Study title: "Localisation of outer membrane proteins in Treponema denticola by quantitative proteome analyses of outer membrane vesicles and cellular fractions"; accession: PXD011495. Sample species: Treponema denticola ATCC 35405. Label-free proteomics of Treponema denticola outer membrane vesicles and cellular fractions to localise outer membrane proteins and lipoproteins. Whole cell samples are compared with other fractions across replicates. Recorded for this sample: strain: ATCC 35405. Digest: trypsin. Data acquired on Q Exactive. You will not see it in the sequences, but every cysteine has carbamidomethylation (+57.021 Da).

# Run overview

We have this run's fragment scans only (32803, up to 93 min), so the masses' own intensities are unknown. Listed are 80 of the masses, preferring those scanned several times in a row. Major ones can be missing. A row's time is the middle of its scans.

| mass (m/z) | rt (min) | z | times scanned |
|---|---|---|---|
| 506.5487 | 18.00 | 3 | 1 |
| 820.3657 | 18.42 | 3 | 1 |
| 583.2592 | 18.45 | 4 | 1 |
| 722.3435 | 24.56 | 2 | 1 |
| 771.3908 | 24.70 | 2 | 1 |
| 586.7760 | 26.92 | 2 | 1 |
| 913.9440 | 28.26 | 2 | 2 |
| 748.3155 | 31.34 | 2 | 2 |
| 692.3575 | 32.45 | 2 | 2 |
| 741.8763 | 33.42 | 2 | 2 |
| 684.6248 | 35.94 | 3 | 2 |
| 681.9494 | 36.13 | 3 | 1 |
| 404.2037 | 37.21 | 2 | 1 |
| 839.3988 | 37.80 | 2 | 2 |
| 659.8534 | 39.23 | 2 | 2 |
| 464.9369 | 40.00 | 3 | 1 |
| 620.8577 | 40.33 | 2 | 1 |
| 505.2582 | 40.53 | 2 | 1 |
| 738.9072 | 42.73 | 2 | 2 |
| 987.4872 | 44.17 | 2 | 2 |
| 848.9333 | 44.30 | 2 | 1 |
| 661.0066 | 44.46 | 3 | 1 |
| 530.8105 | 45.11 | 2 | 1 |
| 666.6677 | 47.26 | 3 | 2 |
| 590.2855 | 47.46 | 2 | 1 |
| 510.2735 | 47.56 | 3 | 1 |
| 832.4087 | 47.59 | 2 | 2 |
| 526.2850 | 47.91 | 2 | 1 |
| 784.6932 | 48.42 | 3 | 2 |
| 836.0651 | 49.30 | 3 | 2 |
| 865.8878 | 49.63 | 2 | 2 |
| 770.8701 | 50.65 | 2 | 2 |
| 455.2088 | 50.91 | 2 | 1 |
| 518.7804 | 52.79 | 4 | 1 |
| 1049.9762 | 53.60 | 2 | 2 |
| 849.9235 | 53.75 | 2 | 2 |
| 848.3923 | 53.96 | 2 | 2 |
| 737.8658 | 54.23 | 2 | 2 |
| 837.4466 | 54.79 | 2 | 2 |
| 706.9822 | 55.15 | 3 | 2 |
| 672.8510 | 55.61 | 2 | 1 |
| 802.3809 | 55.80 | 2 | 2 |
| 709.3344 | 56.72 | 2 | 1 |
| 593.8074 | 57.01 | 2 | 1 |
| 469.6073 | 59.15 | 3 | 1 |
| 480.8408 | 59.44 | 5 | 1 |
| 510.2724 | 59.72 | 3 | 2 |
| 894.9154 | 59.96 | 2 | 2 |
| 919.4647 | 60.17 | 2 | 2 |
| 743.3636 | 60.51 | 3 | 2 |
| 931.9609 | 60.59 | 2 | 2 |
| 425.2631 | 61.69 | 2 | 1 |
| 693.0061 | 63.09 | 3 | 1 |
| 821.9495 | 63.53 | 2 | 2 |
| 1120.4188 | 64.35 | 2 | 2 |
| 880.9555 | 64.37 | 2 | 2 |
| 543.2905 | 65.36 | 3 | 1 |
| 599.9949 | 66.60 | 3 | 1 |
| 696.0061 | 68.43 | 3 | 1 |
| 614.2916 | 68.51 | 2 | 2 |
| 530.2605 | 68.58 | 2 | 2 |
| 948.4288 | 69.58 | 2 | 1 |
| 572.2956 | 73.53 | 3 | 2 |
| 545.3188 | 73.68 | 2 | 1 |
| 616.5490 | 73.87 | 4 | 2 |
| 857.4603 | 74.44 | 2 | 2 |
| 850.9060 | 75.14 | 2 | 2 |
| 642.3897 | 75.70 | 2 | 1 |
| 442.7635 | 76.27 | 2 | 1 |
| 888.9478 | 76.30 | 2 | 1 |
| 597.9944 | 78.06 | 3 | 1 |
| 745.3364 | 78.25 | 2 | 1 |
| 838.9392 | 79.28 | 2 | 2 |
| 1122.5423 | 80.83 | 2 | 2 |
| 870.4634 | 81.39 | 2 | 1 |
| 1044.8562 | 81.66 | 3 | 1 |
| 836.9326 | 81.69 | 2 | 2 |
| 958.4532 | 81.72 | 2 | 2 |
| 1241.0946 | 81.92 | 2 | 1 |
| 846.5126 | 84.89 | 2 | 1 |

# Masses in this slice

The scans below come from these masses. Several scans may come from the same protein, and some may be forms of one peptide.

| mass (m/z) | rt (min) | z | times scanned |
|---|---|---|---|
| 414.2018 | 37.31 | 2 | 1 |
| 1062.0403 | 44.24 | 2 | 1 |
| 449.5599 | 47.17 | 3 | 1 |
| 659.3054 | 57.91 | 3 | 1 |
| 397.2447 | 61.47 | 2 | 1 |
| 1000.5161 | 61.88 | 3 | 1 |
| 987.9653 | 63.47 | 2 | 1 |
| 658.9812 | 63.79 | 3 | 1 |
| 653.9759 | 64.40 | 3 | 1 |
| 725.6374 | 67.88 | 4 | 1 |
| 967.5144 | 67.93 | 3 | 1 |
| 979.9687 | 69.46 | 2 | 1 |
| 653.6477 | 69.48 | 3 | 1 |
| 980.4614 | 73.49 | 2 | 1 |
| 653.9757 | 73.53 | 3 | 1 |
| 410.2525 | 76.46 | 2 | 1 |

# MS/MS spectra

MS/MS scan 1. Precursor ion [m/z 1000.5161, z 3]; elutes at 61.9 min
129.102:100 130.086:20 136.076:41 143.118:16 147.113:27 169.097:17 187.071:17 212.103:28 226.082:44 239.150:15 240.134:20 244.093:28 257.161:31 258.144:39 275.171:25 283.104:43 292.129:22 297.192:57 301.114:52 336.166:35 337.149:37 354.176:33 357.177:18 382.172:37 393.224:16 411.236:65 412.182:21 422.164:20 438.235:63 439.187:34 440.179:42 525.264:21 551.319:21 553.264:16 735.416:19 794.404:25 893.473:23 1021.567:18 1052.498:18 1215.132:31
What it could be:
#1 ENGVGIPAKNPNLSDDVQQKVNEIYQK at M+2 | 80%
Explained peaks: y1-H2O at 129.102, int PAKN at 411.236, y3 at 438.235, int PAK at 297.192, b3 at 301.114, b2-H2O at 226.082, b3-H2O at 283.104, b5-NH3 at 440.179, Imm-Y at 136.076, y2-NH3 at 258.144, b4-H2O at 382.172, y2-H2O at 257.161, int NP at 212.103, b2 at 244.093, y1 at 147.113, y2 at 275.171, y6 at 794.404, y7 at 893.473, int YQ at 292.129, y4 at 551.319, y1-NH3 at 130.086, int NEI at 357.177, y8 at 1021.567, int PA at 169.097, b6-NH3 at 553.264

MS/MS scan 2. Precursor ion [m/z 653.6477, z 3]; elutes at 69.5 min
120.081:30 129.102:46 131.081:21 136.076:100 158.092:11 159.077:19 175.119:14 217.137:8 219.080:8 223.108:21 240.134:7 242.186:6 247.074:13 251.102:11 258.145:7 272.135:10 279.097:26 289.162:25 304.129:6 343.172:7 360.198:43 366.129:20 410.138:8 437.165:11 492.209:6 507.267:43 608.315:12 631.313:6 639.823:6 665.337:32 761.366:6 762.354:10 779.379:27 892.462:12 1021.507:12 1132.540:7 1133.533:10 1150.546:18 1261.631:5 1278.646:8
What it could be:
#1 ASYDMIKEELNGTFAGGR | 99%
Explained peaks: Imm-Y at 136.076, y5 at 507.267, y4 at 360.198, y7 at 665.337, Imm-F at 120.081, y8 at 779.379, int YD at 279.097, y3 at 289.162, a2 at 131.081, int SY-CO at 223.108, int SYD at 366.129, b2 at 159.077, y11 at 1150.546, y1 at 175.119, int DM at 247.074, y10 at 1021.507, y9 at 892.462, y6 at 608.315, y1-NH3 at 158.092, b4 at 437.165, int SY at 251.102, y3-NH3 at 272.135, y8-NH3 at 762.354, int YDM at 410.138, int DM-CO at 219.080, y12 at 1278.646, int KE at 258.145, int KE-H2O at 240.134, y11-H2O at 1132.540, y4-NH3 at 343.172, b3-H2O at 304.129, int IK at 242.186, y12-NH3++ at 631.313, y8-H2O at 761.366, y12++ at 639.823

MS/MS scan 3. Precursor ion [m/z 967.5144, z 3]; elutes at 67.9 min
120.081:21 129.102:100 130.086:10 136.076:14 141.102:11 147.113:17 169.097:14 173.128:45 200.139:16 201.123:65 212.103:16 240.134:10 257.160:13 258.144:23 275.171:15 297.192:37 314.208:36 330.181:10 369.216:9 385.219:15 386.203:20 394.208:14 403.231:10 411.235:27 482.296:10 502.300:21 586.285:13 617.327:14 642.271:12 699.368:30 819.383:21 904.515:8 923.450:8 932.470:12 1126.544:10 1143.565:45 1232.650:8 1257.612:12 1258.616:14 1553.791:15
What it could be:
#1 SLLFSVKEN[Deamidated]GVGIPAKNPNLSDDVQQK at M+2 | 90%
Explained peaks: y1-H2O at 129.102, b2 at 201.123, a2 at 173.128, y10 at 1143.565, int PAK at 297.192, b3 at 314.208, int PAKN at 411.235, y2-NH3 at 258.144, Imm-F at 120.081, y4 at 502.300, y7 at 819.383, y3-NH3 at 386.203, y1 at 147.113, int NP at 212.103, int AK at 200.139, y3-H2O at 385.219, y2 at 275.171, y14 at 1553.791, int PA at 169.097, y11 isotope at 1258.616, y5 at 617.327, y2-H2O at 257.160, y11 at 1257.612, y8 at 932.470, int PNLSDD at 642.271, int PA-CO at 141.102, y3 at 403.231, y10-NH3 at 1126.544, y1-NH3 at 130.086, b8 at 904.515, b12 at 1232.650

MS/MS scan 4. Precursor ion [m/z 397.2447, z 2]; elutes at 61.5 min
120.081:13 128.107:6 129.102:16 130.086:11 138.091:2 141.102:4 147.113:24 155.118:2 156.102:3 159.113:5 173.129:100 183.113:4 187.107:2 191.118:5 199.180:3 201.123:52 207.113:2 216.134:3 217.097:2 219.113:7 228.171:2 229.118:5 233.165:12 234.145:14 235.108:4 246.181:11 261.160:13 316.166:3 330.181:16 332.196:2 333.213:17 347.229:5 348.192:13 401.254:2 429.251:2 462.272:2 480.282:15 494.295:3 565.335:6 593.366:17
What it could be:
#1 SLLFSVK | 85%
Explained peaks: a2 at 173.129, b2 at 201.123, y1 at 147.113, y5 at 593.366, y3 at 333.213, int LFS-H2O at 330.181, y1-H2O at 129.102, y4 at 480.282, int LFS at 348.192, Imm-F at 120.081, int LF at 261.160, int LF-CO at 233.165, y1-NH3 at 130.086, y2 at 246.181, int SV-CO at 159.113, b2-H2O at 183.113, int FS at 235.108, y4-H2O at 462.272, int SV at 187.107, y2-H2O at 228.171, int FS-H2O at 217.097, int FS-CO at 207.113

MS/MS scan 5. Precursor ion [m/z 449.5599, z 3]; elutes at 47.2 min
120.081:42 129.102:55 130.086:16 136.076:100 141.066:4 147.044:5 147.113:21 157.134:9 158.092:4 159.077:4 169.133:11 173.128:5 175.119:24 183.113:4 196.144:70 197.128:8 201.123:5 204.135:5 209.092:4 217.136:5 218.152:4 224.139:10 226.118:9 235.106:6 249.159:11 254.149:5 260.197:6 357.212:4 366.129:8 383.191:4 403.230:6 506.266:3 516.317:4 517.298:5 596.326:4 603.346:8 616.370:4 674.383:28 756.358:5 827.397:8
What it could be:
#1 YLDKASYDMIK | 99%
Explained peaks: Imm-Y at 136.076, y1-H2O at 129.102, y1 at 147.113, y1-NH3 at 130.086, a2 at 249.159, int SYD at 366.129, y7 at 827.397, y2 at 260.197, y6 at 756.358, int LDK at 357.212, y4 at 506.266

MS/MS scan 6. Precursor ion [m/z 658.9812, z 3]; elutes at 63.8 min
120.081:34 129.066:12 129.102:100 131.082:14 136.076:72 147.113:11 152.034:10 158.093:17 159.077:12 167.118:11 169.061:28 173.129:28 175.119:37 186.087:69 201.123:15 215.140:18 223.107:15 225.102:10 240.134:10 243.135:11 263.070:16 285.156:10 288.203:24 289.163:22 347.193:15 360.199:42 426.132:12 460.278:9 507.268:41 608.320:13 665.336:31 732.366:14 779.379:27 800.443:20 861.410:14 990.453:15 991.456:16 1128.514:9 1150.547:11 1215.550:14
Compared with scan 2, this peptide measures about 16.00 Da heavier. Shared peaks include scan 2's y1, y3, y4, y5, y6, y7, y8 and y11.
What it could be:
#1 ASYDM[Oxidation]IKEELNGTFAGGR | 99%
Explained peaks: Imm-Y at 136.076, int AGG at 186.087, y4 at 360.199, y5 at 507.268, y1 at 175.119, Imm-F at 120.081, y7 at 665.336, y8 at 779.379, y3 at 289.163, int EL-CO at 215.140, y1-NH3 at 158.093, int DM[Oxidation] at 263.070, a2 at 131.082, y6 at 608.320, int AG at 129.066, int YDM[Oxidation] at 426.132, b2 at 159.077, int EL at 243.135, y11 at 1150.547, int LNG at 285.156

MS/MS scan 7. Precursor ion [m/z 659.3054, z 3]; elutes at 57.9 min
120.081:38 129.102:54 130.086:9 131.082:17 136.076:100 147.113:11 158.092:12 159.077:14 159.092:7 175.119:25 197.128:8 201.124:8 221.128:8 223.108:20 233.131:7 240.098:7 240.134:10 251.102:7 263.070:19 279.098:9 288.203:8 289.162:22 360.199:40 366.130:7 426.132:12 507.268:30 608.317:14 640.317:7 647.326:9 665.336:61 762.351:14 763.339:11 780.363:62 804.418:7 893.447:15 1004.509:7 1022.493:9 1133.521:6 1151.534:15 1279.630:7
Relative to scan 6, the neutral mass is about 0.97 Da heavier. Recurring here: scan 6's b2, y1, y3, y4, y5, y6 and y7. Moved by the same mass: that scan's y8 to 780.363, y11 to 1151.534.
What it could be:
#1 ASYDM[Oxidation]IKEELN[Deamidated]GTFAGGR | 99%
Explained peaks: Imm-Y at 136.076, y8 at 780.363, y7 at 665.336, y4 at 360.199, Imm-F at 120.081, y5 at 507.268, y1 at 175.119, y3 at 289.162, int SY-CO at 223.108, int DM[Oxidation] at 263.070, a2 at 131.082, y9 at 893.447, y11 at 1151.534, b2 at 159.077, y8-H2O at 762.351, y6 at 608.317, y1-NH3 at 158.092, int YDM[Oxidation] at 426.132, y8-NH3 at 763.339, y7-H2O at 647.326, int YD at 279.098, y10 at 1022.493, y12++ at 640.317, int SY at 251.102, int SYD at 366.130, y12 at 1279.630, y11-H2O at 1133.521

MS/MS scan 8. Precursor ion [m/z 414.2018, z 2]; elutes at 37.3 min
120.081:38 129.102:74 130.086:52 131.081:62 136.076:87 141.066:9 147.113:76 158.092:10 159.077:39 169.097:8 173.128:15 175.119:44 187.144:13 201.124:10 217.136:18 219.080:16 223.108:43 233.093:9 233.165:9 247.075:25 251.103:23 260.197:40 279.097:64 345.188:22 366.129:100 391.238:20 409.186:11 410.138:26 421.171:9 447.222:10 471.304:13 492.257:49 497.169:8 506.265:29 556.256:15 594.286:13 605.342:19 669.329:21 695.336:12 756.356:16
Against scan 5, the neutral mass is about 519.27 Da lighter. The peaks in common include scan 5's y1, y2, y4 and y6.
What it could be:
#1 ASYDMIK | 99%
Explained peaks: int SYD at 366.129, Imm-Y at 136.076, y1 at 147.113, y1-H2O at 129.102, a2 at 131.081, y1-NH3 at 130.086, y2 at 260.197, b2 at 159.077, y4 at 506.265, int YDM at 410.138, y5 at 669.329, y3 at 391.238, y6 at 756.356, b2-H2O at 141.066, int SYDM at 497.169

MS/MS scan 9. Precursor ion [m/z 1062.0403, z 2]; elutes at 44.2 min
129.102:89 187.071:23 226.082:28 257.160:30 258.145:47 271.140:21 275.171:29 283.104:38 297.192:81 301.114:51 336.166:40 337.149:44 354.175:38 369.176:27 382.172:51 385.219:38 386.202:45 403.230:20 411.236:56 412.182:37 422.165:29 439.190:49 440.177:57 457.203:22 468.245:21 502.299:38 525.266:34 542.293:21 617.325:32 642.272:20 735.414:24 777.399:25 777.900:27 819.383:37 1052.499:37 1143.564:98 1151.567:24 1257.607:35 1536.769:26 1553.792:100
What it could be:
#1 ENGVGIPAKNPNLSDDVQQK | 99%
Explained peaks: y14 at 1553.792, y10 at 1143.564, y1-H2O at 129.102, int PAK at 297.192, b5-NH3 at 440.177, int PAKN at 411.236, b3 at 301.114, b4-H2O at 382.172, b5-H2O at 439.190, y2-NH3 at 258.145, y3-NH3 at 386.202, b3-H2O at 283.104, y4 at 502.299, y3-H2O at 385.219, y7 at 819.383, y11 at 1257.607, y5 at 617.325, y2-H2O at 257.160, y2 at 275.171, b2-H2O at 226.082, y14++ isotope at 777.900, y14-NH3 at 1536.769, y14++ at 777.399, b5 at 457.203, int NGV at 271.140, int PNLSDD at 642.272, y3 at 403.230

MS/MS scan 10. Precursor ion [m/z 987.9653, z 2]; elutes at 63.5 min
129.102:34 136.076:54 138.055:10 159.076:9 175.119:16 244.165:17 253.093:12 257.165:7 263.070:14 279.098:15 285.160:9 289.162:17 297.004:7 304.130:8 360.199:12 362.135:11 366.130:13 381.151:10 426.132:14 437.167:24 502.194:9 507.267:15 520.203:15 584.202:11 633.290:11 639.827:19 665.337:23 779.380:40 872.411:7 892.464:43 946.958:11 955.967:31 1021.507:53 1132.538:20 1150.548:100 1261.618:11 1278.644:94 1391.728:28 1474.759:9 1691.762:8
The same neutral mass as scan 6, in a different charge state and at about the same time. Shared peaks include scan 6's b2, y1, y3, y4, y5, y7, y8 and y11.
What it could be:
#1 ASYDM[Oxidation]IKEELNGTFAGGR | 99%
Explained peaks: y11 at 1150.548, y12 at 1278.644, Imm-Y at 136.076, y10 at 1021.507, y9 at 892.464, y8 at 779.380, parent-CH4SO++ at 955.967, y13 at 1391.728, b4 at 437.167, y7 at 665.337, y11-H2O at 1132.538, y12++ at 639.827, y3 at 289.162, y1 at 175.119, b5-CH4SO at 520.203, y5 at 507.267, int YD at 279.098, int DM[Oxidation] at 263.070, int YDM[Oxidation] at 426.132, int SYD at 366.130, y4 at 360.199, b6-CH4SO at 633.290, b5 at 584.202, y12-NH3 at 1261.618, y14-CH4SO at 1474.759, b2 at 159.076, b3-H2O at 304.130

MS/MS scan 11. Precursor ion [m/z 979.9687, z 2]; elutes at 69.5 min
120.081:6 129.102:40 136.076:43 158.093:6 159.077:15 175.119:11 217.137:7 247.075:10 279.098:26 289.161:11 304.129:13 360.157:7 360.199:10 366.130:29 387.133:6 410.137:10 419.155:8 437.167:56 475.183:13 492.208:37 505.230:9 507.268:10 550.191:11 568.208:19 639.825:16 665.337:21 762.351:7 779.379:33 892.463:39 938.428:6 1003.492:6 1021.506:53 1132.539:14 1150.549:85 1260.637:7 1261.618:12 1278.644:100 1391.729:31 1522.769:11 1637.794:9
The same neutral mass as scan 2, at another charge and at about the same time. Recurring here: scan 2's y5, y7, y8, y9, y10, y11, y12 and y12++.
What it could be:
#1 ASYDMIKEELNGTFAGGR | 99%
Explained peaks: y12 at 1278.644, y11 at 1150.549, b4 at 437.167, y10 at 1021.506, Imm-Y at 136.076, y9 at 892.463, y8 at 779.379, y13 at 1391.729, int SYD at 366.130, int YD at 279.098, y7 at 665.337, b5 at 568.208, y12++ at 639.825, b2 at 159.077, y11-H2O at 1132.539, b3-H2O at 304.129, y12-NH3 at 1261.618, b5-H2O at 550.191, y1 at 175.119, y3 at 289.161, y14 at 1522.769, y4 at 360.199, int DM at 247.075, int YDM at 410.137, y5 at 507.268, y15 at 1637.794, b4-H2O at 419.155, y8-NH3 at 762.351, y12-H2O at 1260.637, int DMI at 360.157, y10-H2O at 1003.492, b8 at 938.428, y1-NH3 at 158.093, Imm-F at 120.081

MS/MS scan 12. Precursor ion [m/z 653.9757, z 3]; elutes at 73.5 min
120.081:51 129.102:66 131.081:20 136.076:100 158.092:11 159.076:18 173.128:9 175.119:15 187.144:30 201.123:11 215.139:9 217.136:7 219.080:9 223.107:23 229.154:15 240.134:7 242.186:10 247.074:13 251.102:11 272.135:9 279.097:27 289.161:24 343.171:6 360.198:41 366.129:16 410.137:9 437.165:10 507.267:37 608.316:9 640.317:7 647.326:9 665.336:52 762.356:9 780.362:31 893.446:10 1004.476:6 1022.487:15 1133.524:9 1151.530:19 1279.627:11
Compared with scan 11, this peptide measures about 0.98 Da heavier. Shared peaks include scan 11's b2, b4, y1, y3, y4, y5 and y7. Shifted by that mass: that scan's y8 to 780.362, y9 to 893.446, y10 to 1022.487, y11 to 1151.530, y12 to 1279.627.
What it could be:
#1 ASYDMIKEELN[Deamidated]GTFAGGR | 99%
Explained peaks: Imm-Y at 136.076, y7 at 665.336, Imm-F at 120.081, y4 at 360.198, y5 at 507.267, y8 at 780.362, int YD at 279.097, y3 at 289.161, int SY-CO at 223.107, a2 at 131.081, y11 at 1151.530, b2 at 159.076, int SYD at 366.129, y1 at 175.119, y10 at 1022.487, int DM at 247.074, y1-NH3 at 158.092, int SY at 251.102, y12 at 1279.627, int IK at 242.186, y9 at 893.446, b4 at 437.165, y3-NH3 at 272.135, int YDM at 410.137, y7-H2O at 647.326, int DM-CO at 219.080, y11-H2O at 1133.524, y6 at 608.316, y8-H2O at 762.356, y12++ at 640.317, y10-H2O at 1004.476, y4-NH3 at 343.171

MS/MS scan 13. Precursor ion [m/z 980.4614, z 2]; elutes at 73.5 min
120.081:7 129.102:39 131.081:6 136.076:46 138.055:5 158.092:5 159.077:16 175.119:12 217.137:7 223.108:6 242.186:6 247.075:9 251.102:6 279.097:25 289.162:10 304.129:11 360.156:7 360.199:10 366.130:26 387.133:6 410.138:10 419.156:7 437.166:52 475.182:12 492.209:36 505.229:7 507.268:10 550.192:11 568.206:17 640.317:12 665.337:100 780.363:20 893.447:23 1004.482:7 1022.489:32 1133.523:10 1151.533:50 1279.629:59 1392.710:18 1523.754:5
Same neutral mass as scan 12, in a different charge state and at about the same time. Shared peaks include that scan's y5, y7, y8, y9, y10, y11, y12 and y12++.
What it could be:
#1 ASYDMIKEELN[Deamidated]GTFAGGR | 99%
Explained peaks: y7 at 665.337, y12 at 1279.629, b4 at 437.166, y11 at 1151.533, Imm-Y at 136.076, y10 at 1022.489, int SYD at 366.130, int YD at 279.097, y9 at 893.447, y8 at 780.363, y13 at 1392.710, b5 at 568.206, b2 at 159.077, y12++ at 640.317, y1 at 175.119, b3-H2O at 304.129, b5-H2O at 550.192, int YDM at 410.138, y11-H2O at 1133.523, y3 at 289.162, y4 at 360.199, y5 at 507.268, int DM at 247.075, Imm-F at 120.081, b4-H2O at 419.156, int DMI at 360.156, y10-H2O at 1004.482, a2 at 131.081, int SY at 251.102, int SY-CO at 223.108, int IK at 242.186, y1-NH3 at 158.092, y14 at 1523.754

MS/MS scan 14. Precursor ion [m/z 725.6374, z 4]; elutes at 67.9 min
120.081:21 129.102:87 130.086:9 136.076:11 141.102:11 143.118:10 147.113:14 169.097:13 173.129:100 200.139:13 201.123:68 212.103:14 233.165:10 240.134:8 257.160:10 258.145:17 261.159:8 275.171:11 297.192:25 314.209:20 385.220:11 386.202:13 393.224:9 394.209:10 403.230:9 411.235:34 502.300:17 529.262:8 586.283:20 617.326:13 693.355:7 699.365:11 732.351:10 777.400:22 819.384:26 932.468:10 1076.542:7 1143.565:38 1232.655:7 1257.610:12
What it could be:
#1 SLLFSVKEN[Deamidated]GVGIPAKNPNLSDDVQQK at M+1 | 90%
Explained peaks: a2 at 173.129, y1-H2O at 129.102, b2 at 201.123, y10 at 1143.565, int PAKN at 411.235, y7 at 819.384, int PAK at 297.192, y14++ at 777.400, Imm-F at 120.081, b3 at 314.209, y2-NH3 at 258.145, y4 at 502.300, y1 at 147.113, int NP at 212.103, int PA at 169.097, y3-NH3 at 386.202, y5 at 617.326, int AK at 200.139, y11 at 1257.610, int PA-CO at 141.102, y2 at 275.171, y3-H2O at 385.220, y2-H2O at 257.160, y6 at 732.351, int LF-CO at 233.165, y8 at 932.468, y3 at 403.230, y1-NH3 at 130.086, int LF at 261.159, b12 at 1232.655, y12++ at 693.355

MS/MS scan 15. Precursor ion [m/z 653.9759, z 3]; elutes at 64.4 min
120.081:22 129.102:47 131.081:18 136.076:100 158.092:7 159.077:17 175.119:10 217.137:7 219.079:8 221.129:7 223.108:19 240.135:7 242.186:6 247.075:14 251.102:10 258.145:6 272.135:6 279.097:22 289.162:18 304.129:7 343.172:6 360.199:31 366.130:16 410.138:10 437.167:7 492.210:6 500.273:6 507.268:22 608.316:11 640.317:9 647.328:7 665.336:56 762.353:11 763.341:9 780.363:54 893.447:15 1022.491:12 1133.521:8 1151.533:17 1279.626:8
The same precursor as scan 12, but 9 min earlier. Shared peaks include scan 12's y6, y7, y8, y9, y10, y11, y12 and y12++.
What it could be:
#1 ASYDMIKEELN[Deamidated]GTFAGGR | 99%
Explained peaks: Imm-Y at 136.076, y7 at 665.336, y8 at 780.363, y4 at 360.199, int YD at 279.097, y5 at 507.268, Imm-F at 120.081, int SY-CO at 223.108, y3 at 289.162, a2 at 131.081, b2 at 159.077, y11 at 1151.533, int SYD at 366.130, y9 at 893.447, int DM at 247.075, y10 at 1022.491, y8-H2O at 762.353, y6 at 608.316, y1 at 175.119, int YDM at 410.138, int SY at 251.102, y8-NH3 at 763.341, y12++ at 640.317, y12 at 1279.626, int DM-CO at 219.079, y11-H2O at 1133.521, y1-NH3 at 158.092, y7-H2O at 647.328, int KE-H2O at 240.135, b4 at 437.167, b3-H2O at 304.129, int IK at 242.186, int IKEE at 500.273, y3-NH3 at 272.135, y4-NH3 at 343.172, int KE at 258.145

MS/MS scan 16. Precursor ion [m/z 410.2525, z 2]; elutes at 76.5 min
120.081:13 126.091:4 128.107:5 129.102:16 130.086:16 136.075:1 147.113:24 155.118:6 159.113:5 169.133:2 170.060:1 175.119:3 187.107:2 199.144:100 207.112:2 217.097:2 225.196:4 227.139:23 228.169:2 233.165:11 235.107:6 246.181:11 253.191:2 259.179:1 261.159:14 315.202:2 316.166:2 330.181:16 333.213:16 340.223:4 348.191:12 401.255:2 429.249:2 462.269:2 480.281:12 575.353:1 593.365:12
Against scan 4, this peptide measures about 26.02 Da heavier. Shared peaks include that scan's y1, y2, y3, y4 and y5. Shifted by that mass: that scan's b2 to 227.139.
What it could be:
#1 [Delta:H(2)C(2)]-SLLFSVK | 85%
Explained peaks: a2 at 199.144, y1 at 147.113, b2 at 227.139, int LFS-H2O at 330.181, y1-NH3 at 130.086, y3 at 333.213, y1-H2O at 129.102, int LF at 261.159, Imm-F at 120.081, y5 at 593.365, int LFS at 348.191, y4 at 480.281, y2 at 246.181, int LF-CO at 233.165, int FS at 235.107, int SV-CO at 159.113, b3 at 340.223, int FS-H2O at 217.097, int FS-CO at 207.112, y4-H2O at 462.269, y3-H2O at 315.202, y2-H2O at 228.169, int SV at 187.107, y5-H2O at 575.353

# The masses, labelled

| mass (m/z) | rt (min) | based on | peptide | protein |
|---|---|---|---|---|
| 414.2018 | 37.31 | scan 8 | ASYDMIK | Membrane lipoprotein TmpC, putative (Q73LB5) |
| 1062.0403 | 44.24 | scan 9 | ENGVGIPAKNPNLSDDVQQK | Membrane lipoprotein TmpC, putative (Q73LB5) |
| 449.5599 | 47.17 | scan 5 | YLDKASYDMIK | Membrane lipoprotein TmpC, putative (Q73LB5) |
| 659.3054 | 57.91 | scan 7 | ASYDM[Oxidation]IKEELN[Deamidated]GTFAGGR | Membrane lipoprotein TmpC, putative (Q73LB5) |
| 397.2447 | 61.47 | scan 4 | SLLFSVK | Membrane lipoprotein TmpC, putative (Q73LB5) |
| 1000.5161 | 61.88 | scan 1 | ENGVGIPAKNPNLSDDVQQKVNEIYQK at M+2 (uncertain) | Membrane lipoprotein TmpC, putative (Q73LB5), if the peptide is right |
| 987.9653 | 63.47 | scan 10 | ASYDM[Oxidation]IKEELNGTFAGGR | Membrane lipoprotein TmpC, putative (Q73LB5) |
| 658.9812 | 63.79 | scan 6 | ASYDM[Oxidation]IKEELNGTFAGGR | Membrane lipoprotein TmpC, putative (Q73LB5) |
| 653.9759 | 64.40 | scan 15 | ASYDMIKEELN[Deamidated]GTFAGGR | Membrane lipoprotein TmpC, putative (Q73LB5) |
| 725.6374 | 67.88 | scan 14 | SLLFSVKEN[Deamidated]GVGIPAKNPNLSDDVQQK at M+1 | Membrane lipoprotein TmpC, putative (Q73LB5) |
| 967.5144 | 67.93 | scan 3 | SLLFSVKEN[Deamidated]GVGIPAKNPNLSDDVQQK at M+2 | Membrane lipoprotein TmpC, putative (Q73LB5) |
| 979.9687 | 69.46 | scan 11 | ASYDMIKEELNGTFAGGR | Membrane lipoprotein TmpC, putative (Q73LB5) |
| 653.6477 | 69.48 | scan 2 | ASYDMIKEELNGTFAGGR | Membrane lipoprotein TmpC, putative (Q73LB5) |
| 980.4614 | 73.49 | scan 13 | ASYDMIKEELN[Deamidated]GTFAGGR | Membrane lipoprotein TmpC, putative (Q73LB5) |
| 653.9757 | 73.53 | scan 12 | ASYDMIKEELN[Deamidated]GTFAGGR | Membrane lipoprotein TmpC, putative (Q73LB5) |
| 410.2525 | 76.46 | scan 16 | [Delta:H(2)C(2)]-SLLFSVK | Membrane lipoprotein TmpC, putative (Q73LB5) |

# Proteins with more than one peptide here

- Scans 2, 3, 4, 5, 6, 7, 8, 9, 10, 11, 12, 13, 14, 15 and 16: 6 peptides of Membrane lipoprotein TmpC, putative (TDE_1950, Q73LB5). These scans cover residues 285-333 of its 357 residues. Scan 1 may belong here too.